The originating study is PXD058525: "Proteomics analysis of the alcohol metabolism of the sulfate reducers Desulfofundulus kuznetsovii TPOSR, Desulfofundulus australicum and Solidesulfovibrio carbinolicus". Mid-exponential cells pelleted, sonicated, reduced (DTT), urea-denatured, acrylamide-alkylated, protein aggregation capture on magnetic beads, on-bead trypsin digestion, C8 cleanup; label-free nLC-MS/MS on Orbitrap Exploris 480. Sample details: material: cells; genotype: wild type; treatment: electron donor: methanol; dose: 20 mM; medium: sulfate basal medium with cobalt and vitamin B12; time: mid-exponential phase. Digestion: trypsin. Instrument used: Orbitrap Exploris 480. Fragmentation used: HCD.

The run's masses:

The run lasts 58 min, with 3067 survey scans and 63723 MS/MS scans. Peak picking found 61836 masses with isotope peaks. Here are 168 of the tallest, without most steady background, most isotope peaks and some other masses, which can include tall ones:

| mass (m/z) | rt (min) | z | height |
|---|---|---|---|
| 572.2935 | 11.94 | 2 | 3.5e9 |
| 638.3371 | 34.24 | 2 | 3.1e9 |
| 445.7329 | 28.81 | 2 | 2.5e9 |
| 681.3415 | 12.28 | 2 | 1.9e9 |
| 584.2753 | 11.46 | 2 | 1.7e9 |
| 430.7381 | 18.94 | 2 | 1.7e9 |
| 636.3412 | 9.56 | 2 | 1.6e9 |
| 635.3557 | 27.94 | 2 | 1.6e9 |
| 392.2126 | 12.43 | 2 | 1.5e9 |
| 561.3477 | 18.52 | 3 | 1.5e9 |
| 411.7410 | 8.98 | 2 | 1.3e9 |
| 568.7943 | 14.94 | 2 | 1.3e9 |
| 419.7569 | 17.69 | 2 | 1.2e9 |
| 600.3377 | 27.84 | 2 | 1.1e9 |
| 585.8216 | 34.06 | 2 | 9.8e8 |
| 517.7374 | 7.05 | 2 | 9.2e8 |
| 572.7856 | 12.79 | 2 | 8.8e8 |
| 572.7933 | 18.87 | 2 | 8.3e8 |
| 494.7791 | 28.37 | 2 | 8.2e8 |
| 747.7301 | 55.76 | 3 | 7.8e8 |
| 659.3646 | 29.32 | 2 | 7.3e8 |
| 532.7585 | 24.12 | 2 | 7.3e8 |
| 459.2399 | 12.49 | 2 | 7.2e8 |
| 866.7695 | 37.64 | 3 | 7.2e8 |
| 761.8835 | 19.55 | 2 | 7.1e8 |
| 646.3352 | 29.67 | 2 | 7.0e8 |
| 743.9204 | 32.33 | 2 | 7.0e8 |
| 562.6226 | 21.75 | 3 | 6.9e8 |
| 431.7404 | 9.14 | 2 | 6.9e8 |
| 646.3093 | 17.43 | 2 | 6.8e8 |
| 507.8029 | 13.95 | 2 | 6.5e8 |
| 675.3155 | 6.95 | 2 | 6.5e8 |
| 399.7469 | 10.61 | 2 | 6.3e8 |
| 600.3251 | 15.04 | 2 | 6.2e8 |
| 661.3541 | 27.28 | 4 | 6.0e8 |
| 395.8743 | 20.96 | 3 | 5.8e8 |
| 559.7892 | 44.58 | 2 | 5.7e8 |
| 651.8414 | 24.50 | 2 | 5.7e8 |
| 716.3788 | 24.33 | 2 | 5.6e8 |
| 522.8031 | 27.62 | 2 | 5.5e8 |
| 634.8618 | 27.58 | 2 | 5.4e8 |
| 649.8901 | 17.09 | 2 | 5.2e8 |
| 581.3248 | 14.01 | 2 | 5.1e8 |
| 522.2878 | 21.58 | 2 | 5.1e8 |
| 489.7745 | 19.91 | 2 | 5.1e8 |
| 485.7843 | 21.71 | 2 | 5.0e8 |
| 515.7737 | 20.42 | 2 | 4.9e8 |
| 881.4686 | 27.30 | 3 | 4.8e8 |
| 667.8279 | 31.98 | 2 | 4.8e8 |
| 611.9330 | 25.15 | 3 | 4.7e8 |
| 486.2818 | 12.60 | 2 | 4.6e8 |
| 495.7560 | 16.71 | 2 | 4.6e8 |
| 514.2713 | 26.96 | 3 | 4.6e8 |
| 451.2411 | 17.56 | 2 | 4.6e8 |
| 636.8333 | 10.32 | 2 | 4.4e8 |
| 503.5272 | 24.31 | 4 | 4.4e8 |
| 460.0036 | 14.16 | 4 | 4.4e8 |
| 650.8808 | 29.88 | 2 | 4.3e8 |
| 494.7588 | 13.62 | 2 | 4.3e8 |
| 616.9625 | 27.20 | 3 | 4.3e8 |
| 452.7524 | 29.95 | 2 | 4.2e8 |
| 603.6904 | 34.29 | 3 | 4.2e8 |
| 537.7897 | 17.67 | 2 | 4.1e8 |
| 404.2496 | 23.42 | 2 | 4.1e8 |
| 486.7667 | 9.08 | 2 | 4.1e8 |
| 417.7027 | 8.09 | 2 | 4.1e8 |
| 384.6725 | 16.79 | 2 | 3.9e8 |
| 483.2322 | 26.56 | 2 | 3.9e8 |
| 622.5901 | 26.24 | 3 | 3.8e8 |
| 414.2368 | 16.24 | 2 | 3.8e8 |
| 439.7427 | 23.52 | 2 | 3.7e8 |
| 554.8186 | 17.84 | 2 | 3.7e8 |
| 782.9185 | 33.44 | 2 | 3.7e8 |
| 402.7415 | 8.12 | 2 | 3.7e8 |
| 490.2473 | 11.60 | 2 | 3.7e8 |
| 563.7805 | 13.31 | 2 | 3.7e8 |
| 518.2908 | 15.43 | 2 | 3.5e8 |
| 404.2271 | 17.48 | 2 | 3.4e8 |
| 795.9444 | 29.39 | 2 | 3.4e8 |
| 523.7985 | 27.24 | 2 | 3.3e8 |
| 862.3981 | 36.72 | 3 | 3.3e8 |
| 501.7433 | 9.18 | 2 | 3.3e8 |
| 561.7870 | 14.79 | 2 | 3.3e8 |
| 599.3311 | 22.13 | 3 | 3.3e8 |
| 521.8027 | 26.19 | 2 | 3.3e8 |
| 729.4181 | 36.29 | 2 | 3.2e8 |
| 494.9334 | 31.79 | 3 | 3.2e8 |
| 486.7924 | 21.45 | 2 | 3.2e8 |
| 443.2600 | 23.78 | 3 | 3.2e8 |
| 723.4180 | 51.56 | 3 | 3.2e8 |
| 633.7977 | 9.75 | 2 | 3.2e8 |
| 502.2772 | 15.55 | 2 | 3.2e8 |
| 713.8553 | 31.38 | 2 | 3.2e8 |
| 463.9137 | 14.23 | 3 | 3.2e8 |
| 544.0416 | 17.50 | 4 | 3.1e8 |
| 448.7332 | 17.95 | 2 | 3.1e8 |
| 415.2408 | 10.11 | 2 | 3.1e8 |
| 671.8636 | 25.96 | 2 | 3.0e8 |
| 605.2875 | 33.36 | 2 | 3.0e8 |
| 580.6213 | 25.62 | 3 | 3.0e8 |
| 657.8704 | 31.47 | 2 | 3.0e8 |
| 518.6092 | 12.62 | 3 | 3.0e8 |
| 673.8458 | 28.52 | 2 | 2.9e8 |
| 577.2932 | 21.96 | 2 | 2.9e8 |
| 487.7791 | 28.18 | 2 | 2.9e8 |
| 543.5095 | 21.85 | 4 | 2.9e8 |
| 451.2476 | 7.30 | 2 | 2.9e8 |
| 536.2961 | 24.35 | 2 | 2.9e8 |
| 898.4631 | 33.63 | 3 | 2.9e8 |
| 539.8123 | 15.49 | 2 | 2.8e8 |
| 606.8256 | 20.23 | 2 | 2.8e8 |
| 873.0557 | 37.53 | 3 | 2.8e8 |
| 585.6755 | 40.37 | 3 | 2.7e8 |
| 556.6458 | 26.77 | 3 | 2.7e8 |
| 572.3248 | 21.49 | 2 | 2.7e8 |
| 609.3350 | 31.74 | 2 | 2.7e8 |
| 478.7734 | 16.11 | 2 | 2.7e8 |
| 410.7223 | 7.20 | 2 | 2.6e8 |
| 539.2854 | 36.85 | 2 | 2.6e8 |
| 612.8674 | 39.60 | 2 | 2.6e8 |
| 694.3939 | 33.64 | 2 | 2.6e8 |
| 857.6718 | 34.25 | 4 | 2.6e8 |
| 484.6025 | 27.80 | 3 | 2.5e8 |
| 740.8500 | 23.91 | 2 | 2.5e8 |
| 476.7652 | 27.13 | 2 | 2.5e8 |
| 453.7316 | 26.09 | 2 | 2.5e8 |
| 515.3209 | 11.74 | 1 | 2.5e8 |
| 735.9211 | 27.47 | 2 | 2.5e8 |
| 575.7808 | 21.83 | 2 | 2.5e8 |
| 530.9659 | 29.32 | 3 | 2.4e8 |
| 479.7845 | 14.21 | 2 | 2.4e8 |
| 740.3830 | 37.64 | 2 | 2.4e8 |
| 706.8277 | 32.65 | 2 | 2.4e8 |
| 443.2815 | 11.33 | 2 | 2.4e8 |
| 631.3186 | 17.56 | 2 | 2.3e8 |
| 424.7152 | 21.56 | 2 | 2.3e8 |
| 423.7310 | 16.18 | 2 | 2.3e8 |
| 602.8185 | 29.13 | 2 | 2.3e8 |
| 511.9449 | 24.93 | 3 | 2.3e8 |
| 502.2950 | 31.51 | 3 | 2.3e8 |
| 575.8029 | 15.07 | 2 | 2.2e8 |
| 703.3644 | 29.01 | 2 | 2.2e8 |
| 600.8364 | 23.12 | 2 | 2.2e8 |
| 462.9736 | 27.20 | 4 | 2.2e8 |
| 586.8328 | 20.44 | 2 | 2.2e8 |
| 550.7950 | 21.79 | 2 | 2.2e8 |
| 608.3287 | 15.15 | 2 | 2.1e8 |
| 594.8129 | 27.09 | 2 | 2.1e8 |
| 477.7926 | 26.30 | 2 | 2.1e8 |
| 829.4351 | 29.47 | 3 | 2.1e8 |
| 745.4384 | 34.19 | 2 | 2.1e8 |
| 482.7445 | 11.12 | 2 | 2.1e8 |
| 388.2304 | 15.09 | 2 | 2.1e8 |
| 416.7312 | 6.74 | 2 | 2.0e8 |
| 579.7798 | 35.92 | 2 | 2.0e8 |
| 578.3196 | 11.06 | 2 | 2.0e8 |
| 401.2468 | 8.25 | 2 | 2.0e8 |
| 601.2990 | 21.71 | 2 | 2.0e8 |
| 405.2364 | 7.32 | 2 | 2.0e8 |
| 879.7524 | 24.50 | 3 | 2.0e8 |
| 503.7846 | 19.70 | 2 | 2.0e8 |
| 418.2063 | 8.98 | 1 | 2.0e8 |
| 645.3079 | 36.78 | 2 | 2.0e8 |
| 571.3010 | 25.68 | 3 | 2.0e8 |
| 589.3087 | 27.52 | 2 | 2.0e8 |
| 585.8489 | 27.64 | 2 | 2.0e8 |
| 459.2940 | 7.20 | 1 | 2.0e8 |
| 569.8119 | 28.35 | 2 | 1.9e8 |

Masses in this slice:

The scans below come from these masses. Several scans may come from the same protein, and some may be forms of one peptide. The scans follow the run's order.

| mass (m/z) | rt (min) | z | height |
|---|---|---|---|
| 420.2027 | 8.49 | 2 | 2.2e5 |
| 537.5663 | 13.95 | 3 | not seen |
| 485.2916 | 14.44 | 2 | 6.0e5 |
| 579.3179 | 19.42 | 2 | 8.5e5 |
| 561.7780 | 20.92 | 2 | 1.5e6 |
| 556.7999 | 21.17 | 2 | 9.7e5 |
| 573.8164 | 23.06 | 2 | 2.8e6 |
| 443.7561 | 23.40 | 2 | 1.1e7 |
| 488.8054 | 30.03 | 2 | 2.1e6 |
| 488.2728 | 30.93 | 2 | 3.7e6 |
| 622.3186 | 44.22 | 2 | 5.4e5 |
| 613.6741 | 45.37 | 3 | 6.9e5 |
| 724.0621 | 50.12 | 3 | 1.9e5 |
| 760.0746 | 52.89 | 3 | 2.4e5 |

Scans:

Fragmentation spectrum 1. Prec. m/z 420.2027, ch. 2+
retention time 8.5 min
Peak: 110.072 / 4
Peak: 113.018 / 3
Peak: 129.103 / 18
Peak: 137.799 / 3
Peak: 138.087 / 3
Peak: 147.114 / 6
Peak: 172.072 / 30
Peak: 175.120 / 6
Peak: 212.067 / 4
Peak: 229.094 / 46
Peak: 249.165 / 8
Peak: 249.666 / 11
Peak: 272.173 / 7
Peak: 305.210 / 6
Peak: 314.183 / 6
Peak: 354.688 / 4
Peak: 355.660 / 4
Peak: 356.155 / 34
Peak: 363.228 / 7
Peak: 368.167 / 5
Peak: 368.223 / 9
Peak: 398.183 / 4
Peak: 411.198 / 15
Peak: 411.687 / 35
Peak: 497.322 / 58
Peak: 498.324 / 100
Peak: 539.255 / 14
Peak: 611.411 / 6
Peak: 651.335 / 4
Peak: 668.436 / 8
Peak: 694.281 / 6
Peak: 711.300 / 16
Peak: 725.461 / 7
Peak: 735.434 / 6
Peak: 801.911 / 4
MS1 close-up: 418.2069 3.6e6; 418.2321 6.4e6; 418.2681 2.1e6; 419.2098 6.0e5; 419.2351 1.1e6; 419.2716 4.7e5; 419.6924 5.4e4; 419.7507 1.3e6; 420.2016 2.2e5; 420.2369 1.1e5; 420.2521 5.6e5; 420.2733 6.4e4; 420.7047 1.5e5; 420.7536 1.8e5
Explained peaks: no ion series assigned
Best hit: no confident match

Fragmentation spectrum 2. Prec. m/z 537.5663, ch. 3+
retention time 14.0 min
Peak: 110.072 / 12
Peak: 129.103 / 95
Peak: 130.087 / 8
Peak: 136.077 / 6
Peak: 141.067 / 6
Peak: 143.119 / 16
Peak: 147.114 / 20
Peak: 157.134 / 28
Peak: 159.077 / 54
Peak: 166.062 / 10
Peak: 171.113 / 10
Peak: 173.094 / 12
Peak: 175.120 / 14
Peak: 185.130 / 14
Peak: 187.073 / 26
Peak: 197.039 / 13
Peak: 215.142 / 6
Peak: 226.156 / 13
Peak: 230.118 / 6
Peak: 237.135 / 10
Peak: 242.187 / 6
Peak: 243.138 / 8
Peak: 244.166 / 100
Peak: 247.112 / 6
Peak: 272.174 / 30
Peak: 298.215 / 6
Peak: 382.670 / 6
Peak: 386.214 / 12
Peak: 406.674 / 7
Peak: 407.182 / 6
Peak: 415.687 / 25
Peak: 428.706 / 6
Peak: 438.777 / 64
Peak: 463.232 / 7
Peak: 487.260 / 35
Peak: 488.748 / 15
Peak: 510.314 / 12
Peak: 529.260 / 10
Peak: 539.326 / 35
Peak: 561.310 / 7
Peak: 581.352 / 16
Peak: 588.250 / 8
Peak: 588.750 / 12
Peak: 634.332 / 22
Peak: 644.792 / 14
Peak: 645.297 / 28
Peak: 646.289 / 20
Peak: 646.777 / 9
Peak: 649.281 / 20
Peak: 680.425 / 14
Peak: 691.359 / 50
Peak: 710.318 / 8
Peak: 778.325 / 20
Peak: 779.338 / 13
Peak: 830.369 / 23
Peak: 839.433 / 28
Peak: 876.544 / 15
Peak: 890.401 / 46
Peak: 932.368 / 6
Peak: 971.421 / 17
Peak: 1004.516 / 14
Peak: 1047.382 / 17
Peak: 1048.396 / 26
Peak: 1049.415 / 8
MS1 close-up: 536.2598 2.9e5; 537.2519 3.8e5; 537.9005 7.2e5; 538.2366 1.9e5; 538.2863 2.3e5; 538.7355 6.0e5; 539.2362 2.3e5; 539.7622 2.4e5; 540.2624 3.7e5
Explained peaks: no ion series assigned
Best hit: unidentified

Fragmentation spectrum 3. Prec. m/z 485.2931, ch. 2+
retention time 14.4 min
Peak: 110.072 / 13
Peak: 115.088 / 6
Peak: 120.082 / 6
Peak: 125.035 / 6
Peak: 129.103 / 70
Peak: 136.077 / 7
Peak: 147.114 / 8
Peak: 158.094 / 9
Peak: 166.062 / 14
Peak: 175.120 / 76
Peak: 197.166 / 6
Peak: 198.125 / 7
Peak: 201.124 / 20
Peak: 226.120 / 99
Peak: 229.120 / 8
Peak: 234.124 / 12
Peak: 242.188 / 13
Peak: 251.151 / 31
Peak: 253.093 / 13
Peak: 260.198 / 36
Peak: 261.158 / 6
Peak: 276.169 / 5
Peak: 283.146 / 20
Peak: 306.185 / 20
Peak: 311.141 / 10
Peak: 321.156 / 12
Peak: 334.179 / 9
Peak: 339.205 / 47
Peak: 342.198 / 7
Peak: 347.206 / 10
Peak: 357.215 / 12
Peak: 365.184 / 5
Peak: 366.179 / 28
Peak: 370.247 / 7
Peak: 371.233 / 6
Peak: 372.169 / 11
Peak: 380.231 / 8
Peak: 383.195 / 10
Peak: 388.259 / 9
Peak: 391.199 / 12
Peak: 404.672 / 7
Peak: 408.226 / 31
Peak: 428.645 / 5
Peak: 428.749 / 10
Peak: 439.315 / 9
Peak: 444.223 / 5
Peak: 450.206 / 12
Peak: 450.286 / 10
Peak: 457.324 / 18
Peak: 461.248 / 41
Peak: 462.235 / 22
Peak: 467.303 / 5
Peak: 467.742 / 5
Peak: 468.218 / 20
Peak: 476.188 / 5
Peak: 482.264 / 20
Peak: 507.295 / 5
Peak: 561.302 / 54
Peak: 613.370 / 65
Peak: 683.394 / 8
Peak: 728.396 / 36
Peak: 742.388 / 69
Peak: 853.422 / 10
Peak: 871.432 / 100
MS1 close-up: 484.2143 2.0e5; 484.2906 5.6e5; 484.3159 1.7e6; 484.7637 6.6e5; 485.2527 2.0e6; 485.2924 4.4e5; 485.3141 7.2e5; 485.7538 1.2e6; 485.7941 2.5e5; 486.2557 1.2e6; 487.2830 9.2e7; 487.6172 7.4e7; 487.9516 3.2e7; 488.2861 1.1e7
Explained peaks: y1 +R (175.120), y5 (613.370), y6 +D (728.396), y7 2+ +K (428.749), b2 +LK (242.188), b3 +D (357.215), y1-NH3 (158.094), y3-NH3 (370.247), b3-H2O (339.205)
Best hit: LKDPELVR (prob. 60%)
From: Glycosyl hydrolase (C3Y92_16255, A0A4P6I427, Solidesulfovibrio carbinolicus), if the peptide is right

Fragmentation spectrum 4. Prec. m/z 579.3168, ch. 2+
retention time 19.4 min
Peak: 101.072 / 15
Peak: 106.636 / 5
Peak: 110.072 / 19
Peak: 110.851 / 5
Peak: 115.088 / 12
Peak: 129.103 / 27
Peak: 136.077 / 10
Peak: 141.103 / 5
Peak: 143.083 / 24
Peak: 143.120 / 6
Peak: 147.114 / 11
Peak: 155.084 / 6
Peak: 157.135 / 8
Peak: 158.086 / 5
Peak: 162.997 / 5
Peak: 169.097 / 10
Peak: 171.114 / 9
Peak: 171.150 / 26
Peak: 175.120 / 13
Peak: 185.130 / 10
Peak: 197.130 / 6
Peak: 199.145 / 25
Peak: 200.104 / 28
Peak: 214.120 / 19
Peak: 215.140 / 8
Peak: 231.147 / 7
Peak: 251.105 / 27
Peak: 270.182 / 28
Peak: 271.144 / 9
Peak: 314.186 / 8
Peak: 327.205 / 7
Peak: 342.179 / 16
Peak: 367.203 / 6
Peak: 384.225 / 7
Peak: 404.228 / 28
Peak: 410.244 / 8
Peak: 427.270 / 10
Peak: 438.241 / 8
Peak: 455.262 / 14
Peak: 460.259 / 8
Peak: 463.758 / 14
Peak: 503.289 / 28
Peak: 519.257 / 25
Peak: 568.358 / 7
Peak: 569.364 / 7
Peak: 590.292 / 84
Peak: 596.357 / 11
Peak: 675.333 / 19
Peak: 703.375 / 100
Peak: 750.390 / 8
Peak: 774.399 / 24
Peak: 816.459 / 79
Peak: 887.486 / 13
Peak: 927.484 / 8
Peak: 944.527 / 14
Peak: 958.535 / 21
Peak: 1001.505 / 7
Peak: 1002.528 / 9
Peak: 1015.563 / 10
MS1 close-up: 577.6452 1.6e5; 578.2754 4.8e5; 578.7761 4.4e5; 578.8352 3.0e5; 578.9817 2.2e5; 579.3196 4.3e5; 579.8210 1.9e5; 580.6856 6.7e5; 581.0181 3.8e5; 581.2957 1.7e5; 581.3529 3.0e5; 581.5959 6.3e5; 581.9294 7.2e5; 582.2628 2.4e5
Explained peaks: y1 +R (175.120), y4 +GTA (404.228), y5 +D (519.257), y6 +A (590.292), y7 +L (703.375), y8 +L (816.459), y9 +Q (944.527), y10 +A (1015.563), b2 +AA (143.083), b3 +A (214.120), b4 +Q (342.179), b5 +L (455.262), b6 +L (568.358), y9-NH3 (927.484), y9-H2O 2+ (463.758), b5-NH3 (438.241), a2 (115.088), a4 (314.186), a5 (427.270), int LA-CO (157.135), int LA (185.130), int AQ (200.104), int AAQ (271.144), int AAQL (384.225), imm Q (101.072)
Best hit: AAAQLLADGTAR (prob. 90%)
From: Aminoglycoside N(3)-acetyltransferase (C3Y92_20530, A0A4P6HTZ1, Solidesulfovibrio carbinolicus)
Another precursor seems to contribute: VVAIVGDPTTGK, 2+, precursor 578.84. Ions: y1 (147.114), b2 (199.145), b3 (270.182), y5 (503.289), y7 (675.333), y9 (887.486)

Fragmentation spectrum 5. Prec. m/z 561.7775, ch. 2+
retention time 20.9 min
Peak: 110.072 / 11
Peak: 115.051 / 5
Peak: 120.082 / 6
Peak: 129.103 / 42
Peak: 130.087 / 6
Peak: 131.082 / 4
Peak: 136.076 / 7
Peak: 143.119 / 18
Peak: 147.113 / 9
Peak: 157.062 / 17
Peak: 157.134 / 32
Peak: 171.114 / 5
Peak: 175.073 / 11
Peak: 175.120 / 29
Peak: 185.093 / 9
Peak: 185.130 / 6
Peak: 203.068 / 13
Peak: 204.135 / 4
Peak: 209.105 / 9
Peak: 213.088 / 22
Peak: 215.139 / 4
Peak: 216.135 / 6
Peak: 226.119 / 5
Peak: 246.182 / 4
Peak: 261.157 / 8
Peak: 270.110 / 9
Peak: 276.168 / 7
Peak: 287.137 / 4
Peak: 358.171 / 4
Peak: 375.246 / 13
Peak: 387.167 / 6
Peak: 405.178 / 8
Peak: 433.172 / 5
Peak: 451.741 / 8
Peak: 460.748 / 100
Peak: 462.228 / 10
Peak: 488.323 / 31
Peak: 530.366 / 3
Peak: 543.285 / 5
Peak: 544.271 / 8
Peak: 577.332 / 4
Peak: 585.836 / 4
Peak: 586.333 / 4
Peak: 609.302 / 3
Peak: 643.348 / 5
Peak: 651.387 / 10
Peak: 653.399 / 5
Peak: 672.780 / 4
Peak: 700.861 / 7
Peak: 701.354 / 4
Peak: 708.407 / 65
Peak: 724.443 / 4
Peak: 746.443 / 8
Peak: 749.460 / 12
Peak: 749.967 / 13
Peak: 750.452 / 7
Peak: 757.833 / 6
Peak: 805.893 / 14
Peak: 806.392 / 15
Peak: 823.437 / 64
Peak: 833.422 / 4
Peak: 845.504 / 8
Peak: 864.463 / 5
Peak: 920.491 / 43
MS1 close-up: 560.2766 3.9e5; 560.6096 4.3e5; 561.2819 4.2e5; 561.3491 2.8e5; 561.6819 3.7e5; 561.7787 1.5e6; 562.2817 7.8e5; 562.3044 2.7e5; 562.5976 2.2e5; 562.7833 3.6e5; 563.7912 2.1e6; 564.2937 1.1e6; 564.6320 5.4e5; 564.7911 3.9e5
Explained peaks: y1 +R (175.120), y2 +T (276.168), y4 +LV (488.323), y5 +Y (651.387), y6 +G (708.407), y7 +D (823.437), y8 +P (920.491), y8 2+ (460.748), b2 +SD (203.068), y8-H2O 2+ (451.741), a2 (175.073), int DP-CO (185.093), int DP (213.088), int PDG (270.110), int PDGY (433.172), imm Y (136.076)
Best hit: SDPDGYLVTR (prob. 99%)
From: Glycosyl hydrolase (C3Y92_16255, A0A4P6I427, Solidesulfovibrio carbinolicus)

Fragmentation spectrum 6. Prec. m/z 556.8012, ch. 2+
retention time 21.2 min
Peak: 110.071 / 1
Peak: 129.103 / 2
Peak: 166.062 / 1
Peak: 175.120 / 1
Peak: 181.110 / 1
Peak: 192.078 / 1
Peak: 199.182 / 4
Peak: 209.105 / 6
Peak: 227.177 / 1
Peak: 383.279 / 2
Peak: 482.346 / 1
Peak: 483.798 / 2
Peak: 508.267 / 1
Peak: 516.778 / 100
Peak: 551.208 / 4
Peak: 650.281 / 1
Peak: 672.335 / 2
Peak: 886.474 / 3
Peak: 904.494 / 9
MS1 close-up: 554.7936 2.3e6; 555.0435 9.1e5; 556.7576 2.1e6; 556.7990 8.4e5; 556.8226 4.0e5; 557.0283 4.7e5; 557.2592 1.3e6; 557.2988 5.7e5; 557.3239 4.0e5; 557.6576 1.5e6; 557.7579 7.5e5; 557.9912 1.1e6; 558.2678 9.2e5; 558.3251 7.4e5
Explained peaks: y1 +R (175.120), y8 (904.494), b2 +AH (209.105), y8-H2O (886.474), a2 (181.110), imm H (110.071)
Best hit: AHPGLFDTVR (prob. 60%)
From: Glycosyl hydrolase (C3Y92_16255, A0A4P6I427, Solidesulfovibrio carbinolicus), if the peptide is right

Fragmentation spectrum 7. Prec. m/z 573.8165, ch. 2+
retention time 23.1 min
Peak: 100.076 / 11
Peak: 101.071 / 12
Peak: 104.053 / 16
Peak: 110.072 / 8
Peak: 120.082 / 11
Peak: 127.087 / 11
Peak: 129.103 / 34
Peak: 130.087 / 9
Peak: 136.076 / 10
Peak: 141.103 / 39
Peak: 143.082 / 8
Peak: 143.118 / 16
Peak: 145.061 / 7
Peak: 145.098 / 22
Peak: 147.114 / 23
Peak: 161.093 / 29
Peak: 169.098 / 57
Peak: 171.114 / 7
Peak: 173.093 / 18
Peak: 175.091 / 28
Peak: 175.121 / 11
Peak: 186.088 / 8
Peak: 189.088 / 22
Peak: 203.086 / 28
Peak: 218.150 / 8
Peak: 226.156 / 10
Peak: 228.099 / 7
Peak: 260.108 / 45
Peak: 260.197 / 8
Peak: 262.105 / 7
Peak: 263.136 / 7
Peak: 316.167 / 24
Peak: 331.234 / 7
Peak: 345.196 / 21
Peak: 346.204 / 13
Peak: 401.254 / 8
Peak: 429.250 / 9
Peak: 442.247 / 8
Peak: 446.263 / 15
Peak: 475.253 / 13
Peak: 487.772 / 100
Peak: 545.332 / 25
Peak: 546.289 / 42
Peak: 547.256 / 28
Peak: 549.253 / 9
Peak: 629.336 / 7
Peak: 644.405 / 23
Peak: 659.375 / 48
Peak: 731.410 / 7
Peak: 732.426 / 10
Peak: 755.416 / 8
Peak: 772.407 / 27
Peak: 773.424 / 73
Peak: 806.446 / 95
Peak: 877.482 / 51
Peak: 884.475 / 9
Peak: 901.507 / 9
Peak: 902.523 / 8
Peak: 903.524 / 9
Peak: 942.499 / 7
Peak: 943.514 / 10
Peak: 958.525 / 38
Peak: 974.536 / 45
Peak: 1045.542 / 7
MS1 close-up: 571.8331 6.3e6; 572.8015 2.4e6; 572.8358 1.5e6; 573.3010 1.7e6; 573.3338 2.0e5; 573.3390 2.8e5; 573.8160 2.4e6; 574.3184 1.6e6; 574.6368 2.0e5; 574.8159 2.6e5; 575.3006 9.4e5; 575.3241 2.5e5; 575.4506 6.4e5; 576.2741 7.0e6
Explained peaks: y1 +K (147.114), y2 +A (218.150), y4 +EQ (475.253), y5 +A (546.289), y6 +L (659.375), y7 +F (806.446), y8 +A (877.482), y9 +P (974.536), y9 2+ (487.772), b2 +AT (173.093), y1-H2O (129.103), y1-NH3 (130.087), a2 (145.098), int PAF (316.167), int PAFL (429.250), int PAFLAE (629.336), imm Q (101.071), imm F (120.082)
Best hit: ATPAFLAEQAK (prob. 99%)
From: Glycosyl hydrolase (C3Y92_16255, A0A4P6I427, Solidesulfovibrio carbinolicus)

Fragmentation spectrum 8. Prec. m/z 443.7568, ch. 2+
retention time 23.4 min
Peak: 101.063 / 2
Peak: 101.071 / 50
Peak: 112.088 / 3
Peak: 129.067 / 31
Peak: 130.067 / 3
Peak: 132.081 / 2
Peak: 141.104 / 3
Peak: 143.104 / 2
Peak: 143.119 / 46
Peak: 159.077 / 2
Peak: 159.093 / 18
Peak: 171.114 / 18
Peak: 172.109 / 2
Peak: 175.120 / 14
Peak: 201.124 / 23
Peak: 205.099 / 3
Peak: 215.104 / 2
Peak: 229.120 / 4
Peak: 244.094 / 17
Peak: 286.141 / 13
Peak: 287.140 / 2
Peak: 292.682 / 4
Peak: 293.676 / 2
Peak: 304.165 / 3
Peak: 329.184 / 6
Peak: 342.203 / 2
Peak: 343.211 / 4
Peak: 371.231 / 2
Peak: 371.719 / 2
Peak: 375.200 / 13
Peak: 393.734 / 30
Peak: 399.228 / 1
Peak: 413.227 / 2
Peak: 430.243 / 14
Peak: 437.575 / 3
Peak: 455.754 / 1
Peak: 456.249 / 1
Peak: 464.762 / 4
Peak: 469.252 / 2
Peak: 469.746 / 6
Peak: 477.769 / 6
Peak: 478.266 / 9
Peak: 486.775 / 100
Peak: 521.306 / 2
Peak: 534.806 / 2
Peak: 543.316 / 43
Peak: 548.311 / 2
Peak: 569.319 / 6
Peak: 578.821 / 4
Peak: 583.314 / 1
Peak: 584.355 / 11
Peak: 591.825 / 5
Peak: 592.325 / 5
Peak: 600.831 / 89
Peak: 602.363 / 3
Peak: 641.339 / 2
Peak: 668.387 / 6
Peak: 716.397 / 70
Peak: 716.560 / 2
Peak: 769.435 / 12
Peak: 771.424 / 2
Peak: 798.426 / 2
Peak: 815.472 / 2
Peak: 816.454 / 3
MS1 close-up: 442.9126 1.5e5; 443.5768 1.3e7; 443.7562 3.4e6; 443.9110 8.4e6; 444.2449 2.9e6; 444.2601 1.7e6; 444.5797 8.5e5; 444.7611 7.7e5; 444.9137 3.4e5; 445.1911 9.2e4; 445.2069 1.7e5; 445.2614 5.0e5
Explained peaks: y1 +R (175.120), y2 +E (304.165), y3 +A (375.200), y6 +DLL (716.397), y7 +V (815.472), b2 +AV (171.114), b3 +D (286.141), b4 +L (399.228), a2 (143.119), a4 (371.231), int DLL (342.203), imm R-NH3 (112.088)
Best hit: AVDLLAER (prob. 99%)
From: Adenine phosphoribosyltransferase (apt, A0A4P6HLM6, Solidesulfovibrio carbinolicus)

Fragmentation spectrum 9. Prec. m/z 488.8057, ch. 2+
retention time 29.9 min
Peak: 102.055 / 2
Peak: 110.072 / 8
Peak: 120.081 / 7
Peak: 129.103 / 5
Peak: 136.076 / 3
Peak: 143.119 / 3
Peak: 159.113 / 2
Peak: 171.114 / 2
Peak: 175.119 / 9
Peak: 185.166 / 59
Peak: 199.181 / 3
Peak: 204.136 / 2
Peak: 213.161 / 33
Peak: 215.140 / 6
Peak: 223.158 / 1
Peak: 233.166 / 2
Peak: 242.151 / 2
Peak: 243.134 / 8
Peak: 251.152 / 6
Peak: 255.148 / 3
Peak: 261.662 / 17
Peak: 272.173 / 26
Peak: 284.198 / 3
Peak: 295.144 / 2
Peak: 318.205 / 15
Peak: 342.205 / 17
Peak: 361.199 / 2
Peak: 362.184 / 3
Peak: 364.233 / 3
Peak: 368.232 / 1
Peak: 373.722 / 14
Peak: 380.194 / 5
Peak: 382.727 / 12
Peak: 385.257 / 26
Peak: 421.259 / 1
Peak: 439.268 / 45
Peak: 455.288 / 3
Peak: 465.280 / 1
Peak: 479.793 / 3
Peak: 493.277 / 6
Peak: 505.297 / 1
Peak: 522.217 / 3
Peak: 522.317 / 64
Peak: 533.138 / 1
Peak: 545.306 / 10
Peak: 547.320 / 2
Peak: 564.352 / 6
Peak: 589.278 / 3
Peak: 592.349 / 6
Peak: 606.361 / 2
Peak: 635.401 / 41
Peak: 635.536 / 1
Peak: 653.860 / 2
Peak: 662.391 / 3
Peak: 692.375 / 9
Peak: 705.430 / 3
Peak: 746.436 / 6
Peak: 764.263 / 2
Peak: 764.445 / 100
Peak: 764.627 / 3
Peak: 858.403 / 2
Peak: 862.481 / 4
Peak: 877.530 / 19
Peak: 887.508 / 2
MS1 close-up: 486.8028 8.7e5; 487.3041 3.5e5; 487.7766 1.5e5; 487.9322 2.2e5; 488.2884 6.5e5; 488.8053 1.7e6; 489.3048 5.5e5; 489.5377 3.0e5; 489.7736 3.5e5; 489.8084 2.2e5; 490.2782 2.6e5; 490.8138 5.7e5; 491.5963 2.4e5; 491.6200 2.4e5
Explained peaks: y1 +R (175.119), y2 +P (272.173), y3 +L (385.257), b2 +EL (243.134), b3 +H (380.194), b5 +VL (592.349), b6 +L (705.430), y2-NH3 (255.148), y3-NH3 (368.232), b3-H2O (362.184), a1 (102.055), a2 (215.140), a5 (564.352), prec-H2O 2+ (479.793), imm H (110.072)
Best hit: ELHVLLPR (prob. 60%)
From: C-di-GMP-binding flagellar brake protein YcgR, contains PilZNR and PilZ domains (SAMN02745218_00670, A0A1M4VIK7, Desulfofundulus australicus), if the peptide is right

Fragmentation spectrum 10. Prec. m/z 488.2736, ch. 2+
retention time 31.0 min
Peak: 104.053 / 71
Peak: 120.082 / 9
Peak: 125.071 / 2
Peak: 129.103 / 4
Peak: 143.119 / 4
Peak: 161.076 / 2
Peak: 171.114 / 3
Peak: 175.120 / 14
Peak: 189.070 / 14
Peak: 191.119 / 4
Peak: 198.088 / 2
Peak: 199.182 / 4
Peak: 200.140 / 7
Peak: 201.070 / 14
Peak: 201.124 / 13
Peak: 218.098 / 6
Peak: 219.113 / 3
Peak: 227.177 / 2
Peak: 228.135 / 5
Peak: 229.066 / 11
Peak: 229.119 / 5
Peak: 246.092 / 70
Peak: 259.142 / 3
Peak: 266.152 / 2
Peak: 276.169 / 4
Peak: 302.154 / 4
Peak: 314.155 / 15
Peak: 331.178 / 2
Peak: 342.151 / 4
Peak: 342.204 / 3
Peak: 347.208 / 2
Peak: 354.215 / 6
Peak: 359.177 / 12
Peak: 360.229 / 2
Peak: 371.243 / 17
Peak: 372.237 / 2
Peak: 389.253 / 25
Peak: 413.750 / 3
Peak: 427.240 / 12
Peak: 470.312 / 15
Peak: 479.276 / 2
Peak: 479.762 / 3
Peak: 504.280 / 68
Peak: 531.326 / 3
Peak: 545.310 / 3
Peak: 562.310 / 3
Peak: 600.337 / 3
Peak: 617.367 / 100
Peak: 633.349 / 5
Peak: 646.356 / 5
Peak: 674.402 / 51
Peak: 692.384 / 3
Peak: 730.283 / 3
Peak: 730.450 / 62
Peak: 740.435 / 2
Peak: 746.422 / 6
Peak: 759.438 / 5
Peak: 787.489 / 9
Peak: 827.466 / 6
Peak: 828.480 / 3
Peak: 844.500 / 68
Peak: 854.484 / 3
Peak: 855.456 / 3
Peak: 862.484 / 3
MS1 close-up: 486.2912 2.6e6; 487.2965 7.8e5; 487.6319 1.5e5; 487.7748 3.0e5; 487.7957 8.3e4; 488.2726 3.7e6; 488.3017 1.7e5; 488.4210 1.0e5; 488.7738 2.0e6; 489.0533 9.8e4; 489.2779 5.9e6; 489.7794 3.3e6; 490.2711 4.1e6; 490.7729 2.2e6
Explained peaks: y1 +R (175.120), y3 +PV (371.243), y4 +V (470.312), y6 +GF (674.402), y7 +L (787.489), y8 +G (844.500), b2 +MG (189.070), b3 +L (302.154), b4 +G (359.177), y3-NH3 (354.215), a2 (161.076), prec-H2O 2+ (479.276), prec-NH3 2+ (479.762), int GL-CO (143.119), int GL (171.114), int GLG (228.135), imm M (104.053), imm F (120.082)
Best hit: MGLGFVPVR (prob. 90%)
From: Adenine phosphoribosyltransferase (apt, A0A4P6HLM6, Solidesulfovibrio carbinolicus)

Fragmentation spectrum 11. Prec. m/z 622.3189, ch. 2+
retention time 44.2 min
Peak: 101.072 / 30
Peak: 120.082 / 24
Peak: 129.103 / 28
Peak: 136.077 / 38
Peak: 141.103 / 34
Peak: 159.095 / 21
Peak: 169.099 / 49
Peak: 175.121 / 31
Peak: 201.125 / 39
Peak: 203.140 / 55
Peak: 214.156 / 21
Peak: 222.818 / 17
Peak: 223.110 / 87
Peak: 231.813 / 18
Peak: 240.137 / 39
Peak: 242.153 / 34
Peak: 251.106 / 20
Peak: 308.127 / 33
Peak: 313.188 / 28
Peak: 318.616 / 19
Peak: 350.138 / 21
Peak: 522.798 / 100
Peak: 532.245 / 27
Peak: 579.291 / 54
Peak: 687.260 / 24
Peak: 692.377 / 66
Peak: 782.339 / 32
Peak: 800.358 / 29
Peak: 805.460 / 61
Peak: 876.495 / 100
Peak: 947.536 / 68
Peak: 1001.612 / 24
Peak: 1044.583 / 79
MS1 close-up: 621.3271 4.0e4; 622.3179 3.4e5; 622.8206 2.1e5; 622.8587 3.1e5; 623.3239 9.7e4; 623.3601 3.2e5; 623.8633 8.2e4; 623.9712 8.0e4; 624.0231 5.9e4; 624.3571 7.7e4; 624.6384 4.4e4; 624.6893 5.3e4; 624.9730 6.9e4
Explained peaks: y2 +IA (203.140), b2 +SY (251.106), b3 +G (308.127), b6 +YES (687.260), b7 +I (800.358), y3-H2O (313.188), b7-H2O (782.339), a2 (223.110), int GYE (350.138), imm Q (101.072), imm Y (136.077)
Best hit: SYGYESILQIA (prob. 99%)
From: Adenine phosphoribosyltransferase (apt, A0A4P6HLM6, Solidesulfovibrio carbinolicus)
Another precursor seems to contribute: LSPAALLEGFAR, 2+, precursor 622.86. Ions: y1 (175.121), b2 (201.125), y5 (579.291), y6 (692.377), y7 (805.460), y9 (947.536)

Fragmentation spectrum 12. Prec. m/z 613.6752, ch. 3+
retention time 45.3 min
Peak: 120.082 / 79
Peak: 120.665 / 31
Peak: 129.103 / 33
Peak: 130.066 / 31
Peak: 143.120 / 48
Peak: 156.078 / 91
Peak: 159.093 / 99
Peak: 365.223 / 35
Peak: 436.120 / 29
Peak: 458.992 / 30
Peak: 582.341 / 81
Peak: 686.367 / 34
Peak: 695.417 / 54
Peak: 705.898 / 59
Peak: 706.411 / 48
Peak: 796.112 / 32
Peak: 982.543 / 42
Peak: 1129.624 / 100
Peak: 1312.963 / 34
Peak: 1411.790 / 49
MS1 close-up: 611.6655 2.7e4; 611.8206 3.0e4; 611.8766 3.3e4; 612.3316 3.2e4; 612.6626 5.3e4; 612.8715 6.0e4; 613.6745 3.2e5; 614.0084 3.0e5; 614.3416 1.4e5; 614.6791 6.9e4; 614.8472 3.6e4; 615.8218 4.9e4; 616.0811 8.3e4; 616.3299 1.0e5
Explained peaks: y1 +H (156.078), y5 (582.341), y6 +L (695.417), y8 +TW (982.543), y9 +F (1129.624), y12 2+ +PAL (705.898), a2 (143.120), imm F (120.082), imm W (159.093)
Best hit: LGGNSPALFTWLANLKH (prob. 90%)
From: Glycosyl hydrolase (C3Y92_16255, A0A4P6I427, Solidesulfovibrio carbinolicus)

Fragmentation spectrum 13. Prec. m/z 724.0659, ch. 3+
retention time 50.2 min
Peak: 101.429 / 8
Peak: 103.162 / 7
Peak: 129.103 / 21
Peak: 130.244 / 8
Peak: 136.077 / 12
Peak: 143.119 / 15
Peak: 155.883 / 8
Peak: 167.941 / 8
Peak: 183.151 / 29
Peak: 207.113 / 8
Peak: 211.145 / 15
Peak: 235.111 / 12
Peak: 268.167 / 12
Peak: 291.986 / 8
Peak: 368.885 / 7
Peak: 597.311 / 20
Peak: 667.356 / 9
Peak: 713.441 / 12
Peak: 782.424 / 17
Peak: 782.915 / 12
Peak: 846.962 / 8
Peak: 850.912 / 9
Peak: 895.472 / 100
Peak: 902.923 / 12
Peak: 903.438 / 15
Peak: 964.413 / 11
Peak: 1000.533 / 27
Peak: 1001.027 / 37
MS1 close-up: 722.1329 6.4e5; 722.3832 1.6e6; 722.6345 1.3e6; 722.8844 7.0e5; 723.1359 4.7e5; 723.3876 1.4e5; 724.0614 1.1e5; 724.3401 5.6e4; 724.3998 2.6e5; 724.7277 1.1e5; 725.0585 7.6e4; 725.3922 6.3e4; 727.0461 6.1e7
Explained peaks: y7 (713.441), y12 2+ (667.356), y14 2+ +MV (782.424), y16 2+ +PE (895.472), y18 2+ +PL (1000.533), b3 +GLP (268.167), a2 (143.119), int LP-CO (183.151), int LP (211.145), y18 2+ isotope (1001.027)
Best hit: GLPLPEMVEQIDIGGPTLLR and a sodium ion in place of a proton (+21.982 Da), position not fixed by the fragments (prob. 40%)
From: IMP cyclohydrolase (C3Y92_19350, A0A4P6HUU4, Solidesulfovibrio carbinolicus), if the peptide is right

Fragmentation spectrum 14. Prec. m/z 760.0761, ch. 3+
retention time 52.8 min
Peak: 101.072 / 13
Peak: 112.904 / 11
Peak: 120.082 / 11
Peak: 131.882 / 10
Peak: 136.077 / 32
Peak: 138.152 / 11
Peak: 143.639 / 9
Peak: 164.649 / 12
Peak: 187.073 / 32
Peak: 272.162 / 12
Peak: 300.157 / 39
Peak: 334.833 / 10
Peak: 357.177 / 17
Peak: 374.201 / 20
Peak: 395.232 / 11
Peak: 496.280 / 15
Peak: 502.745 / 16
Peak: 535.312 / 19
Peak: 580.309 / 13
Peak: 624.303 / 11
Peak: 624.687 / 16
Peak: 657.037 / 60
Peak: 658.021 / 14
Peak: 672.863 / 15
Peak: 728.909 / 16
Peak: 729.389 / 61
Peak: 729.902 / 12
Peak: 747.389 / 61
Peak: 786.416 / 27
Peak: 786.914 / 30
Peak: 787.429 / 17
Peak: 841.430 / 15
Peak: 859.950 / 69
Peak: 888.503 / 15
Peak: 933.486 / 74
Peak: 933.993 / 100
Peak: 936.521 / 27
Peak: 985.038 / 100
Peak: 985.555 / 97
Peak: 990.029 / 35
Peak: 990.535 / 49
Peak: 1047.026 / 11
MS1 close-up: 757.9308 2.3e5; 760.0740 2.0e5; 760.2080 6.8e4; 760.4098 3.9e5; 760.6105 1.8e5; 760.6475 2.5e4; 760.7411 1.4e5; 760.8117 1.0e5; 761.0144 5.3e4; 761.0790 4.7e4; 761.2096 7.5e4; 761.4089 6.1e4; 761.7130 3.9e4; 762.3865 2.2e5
Explained peaks: y4 (535.312), y6 +PD (747.389), y6 2+ (374.201), y13 2+ (728.909), y14 2+ +D (786.416), y15 2+ +F (859.950), y16 2+ +F (933.486), y17 2+ +L (990.029), b2 +EG (187.073), b3 +I (300.157), y6-H2O (729.389), b4-H2O (395.232), a3 (272.162), int PLLGD (496.280), imm F (120.082), y14 2+ isotope (786.914), y16 2+ isotope (933.993), y17 2+ isotope (990.535)
Best hit: EGILFFDITPLLGDPDGFRR (prob. 90%)
From: Adenine phosphoribosyltransferase (apt, A0A4P6HLM6, Solidesulfovibrio carbinolicus)

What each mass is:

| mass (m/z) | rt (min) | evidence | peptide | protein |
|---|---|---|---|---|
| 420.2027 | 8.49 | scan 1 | unlabelled | - |
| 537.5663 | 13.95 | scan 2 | unlabelled | - |
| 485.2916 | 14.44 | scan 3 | LKDPELVR (uncertain) | Glycosyl hydrolase (A0A4P6I427), if the peptide is right |
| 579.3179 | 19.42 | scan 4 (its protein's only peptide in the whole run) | AAAQLLADGTAR | Aminoglycoside N(3)-acetyltransferase (A0A4P6HTZ1) (rests on one peptide) |
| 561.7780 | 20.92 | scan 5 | SDPDGYLVTR | Glycosyl hydrolase (A0A4P6I427) |
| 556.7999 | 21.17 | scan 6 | AHPGLFDTVR (uncertain) | Glycosyl hydrolase (A0A4P6I427), if the peptide is right |
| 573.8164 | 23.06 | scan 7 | ATPAFLAEQAK | Glycosyl hydrolase (A0A4P6I427) |
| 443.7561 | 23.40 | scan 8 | AVDLLAER | apt |
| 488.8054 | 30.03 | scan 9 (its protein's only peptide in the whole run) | ELHVLLPR (uncertain) | C-di-GMP-binding flagellar brake protein YcgR, contains PilZNR and PilZ domains (A0A1M4VIK7), if the peptide is right (rests on one peptide) |
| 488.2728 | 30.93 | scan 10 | MGLGFVPVR | apt |
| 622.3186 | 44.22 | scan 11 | SYGYESILQIA | apt |
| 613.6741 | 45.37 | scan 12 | LGGNSPALFTWLANLKH | Glycosyl hydrolase (A0A4P6I427) |
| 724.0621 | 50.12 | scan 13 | GLPLPEMVEQIDIGGPTLLR and a sodium ion in place of a proton (+21.982 Da), position not fixed by the fragments (only a guess) | IMP cyclohydrolase (A0A4P6HUU4), if the peptide is right |
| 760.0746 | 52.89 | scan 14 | EGILFFDITPLLGDPDGFRR | apt |

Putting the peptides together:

- Scans 5, 7 and 12: 3 peptides of Glycosyl hydrolase (C3Y92_16255, A0A4P6I427, Solidesulfovibrio carbinolicus). These scans cover residues 238-248, 298-307 and 346-362 of its 362 residues. Scans 3 and 6 may belong here too.
- Scans 8, 10, 11 and 14: 4 peptides of Adenine phosphoribosyltransferase (apt, A0A4P6HLM6, Solidesulfovibrio carbinolicus). These scans cover residues 16-43, 70-78 and 161-171 of its 171 residues.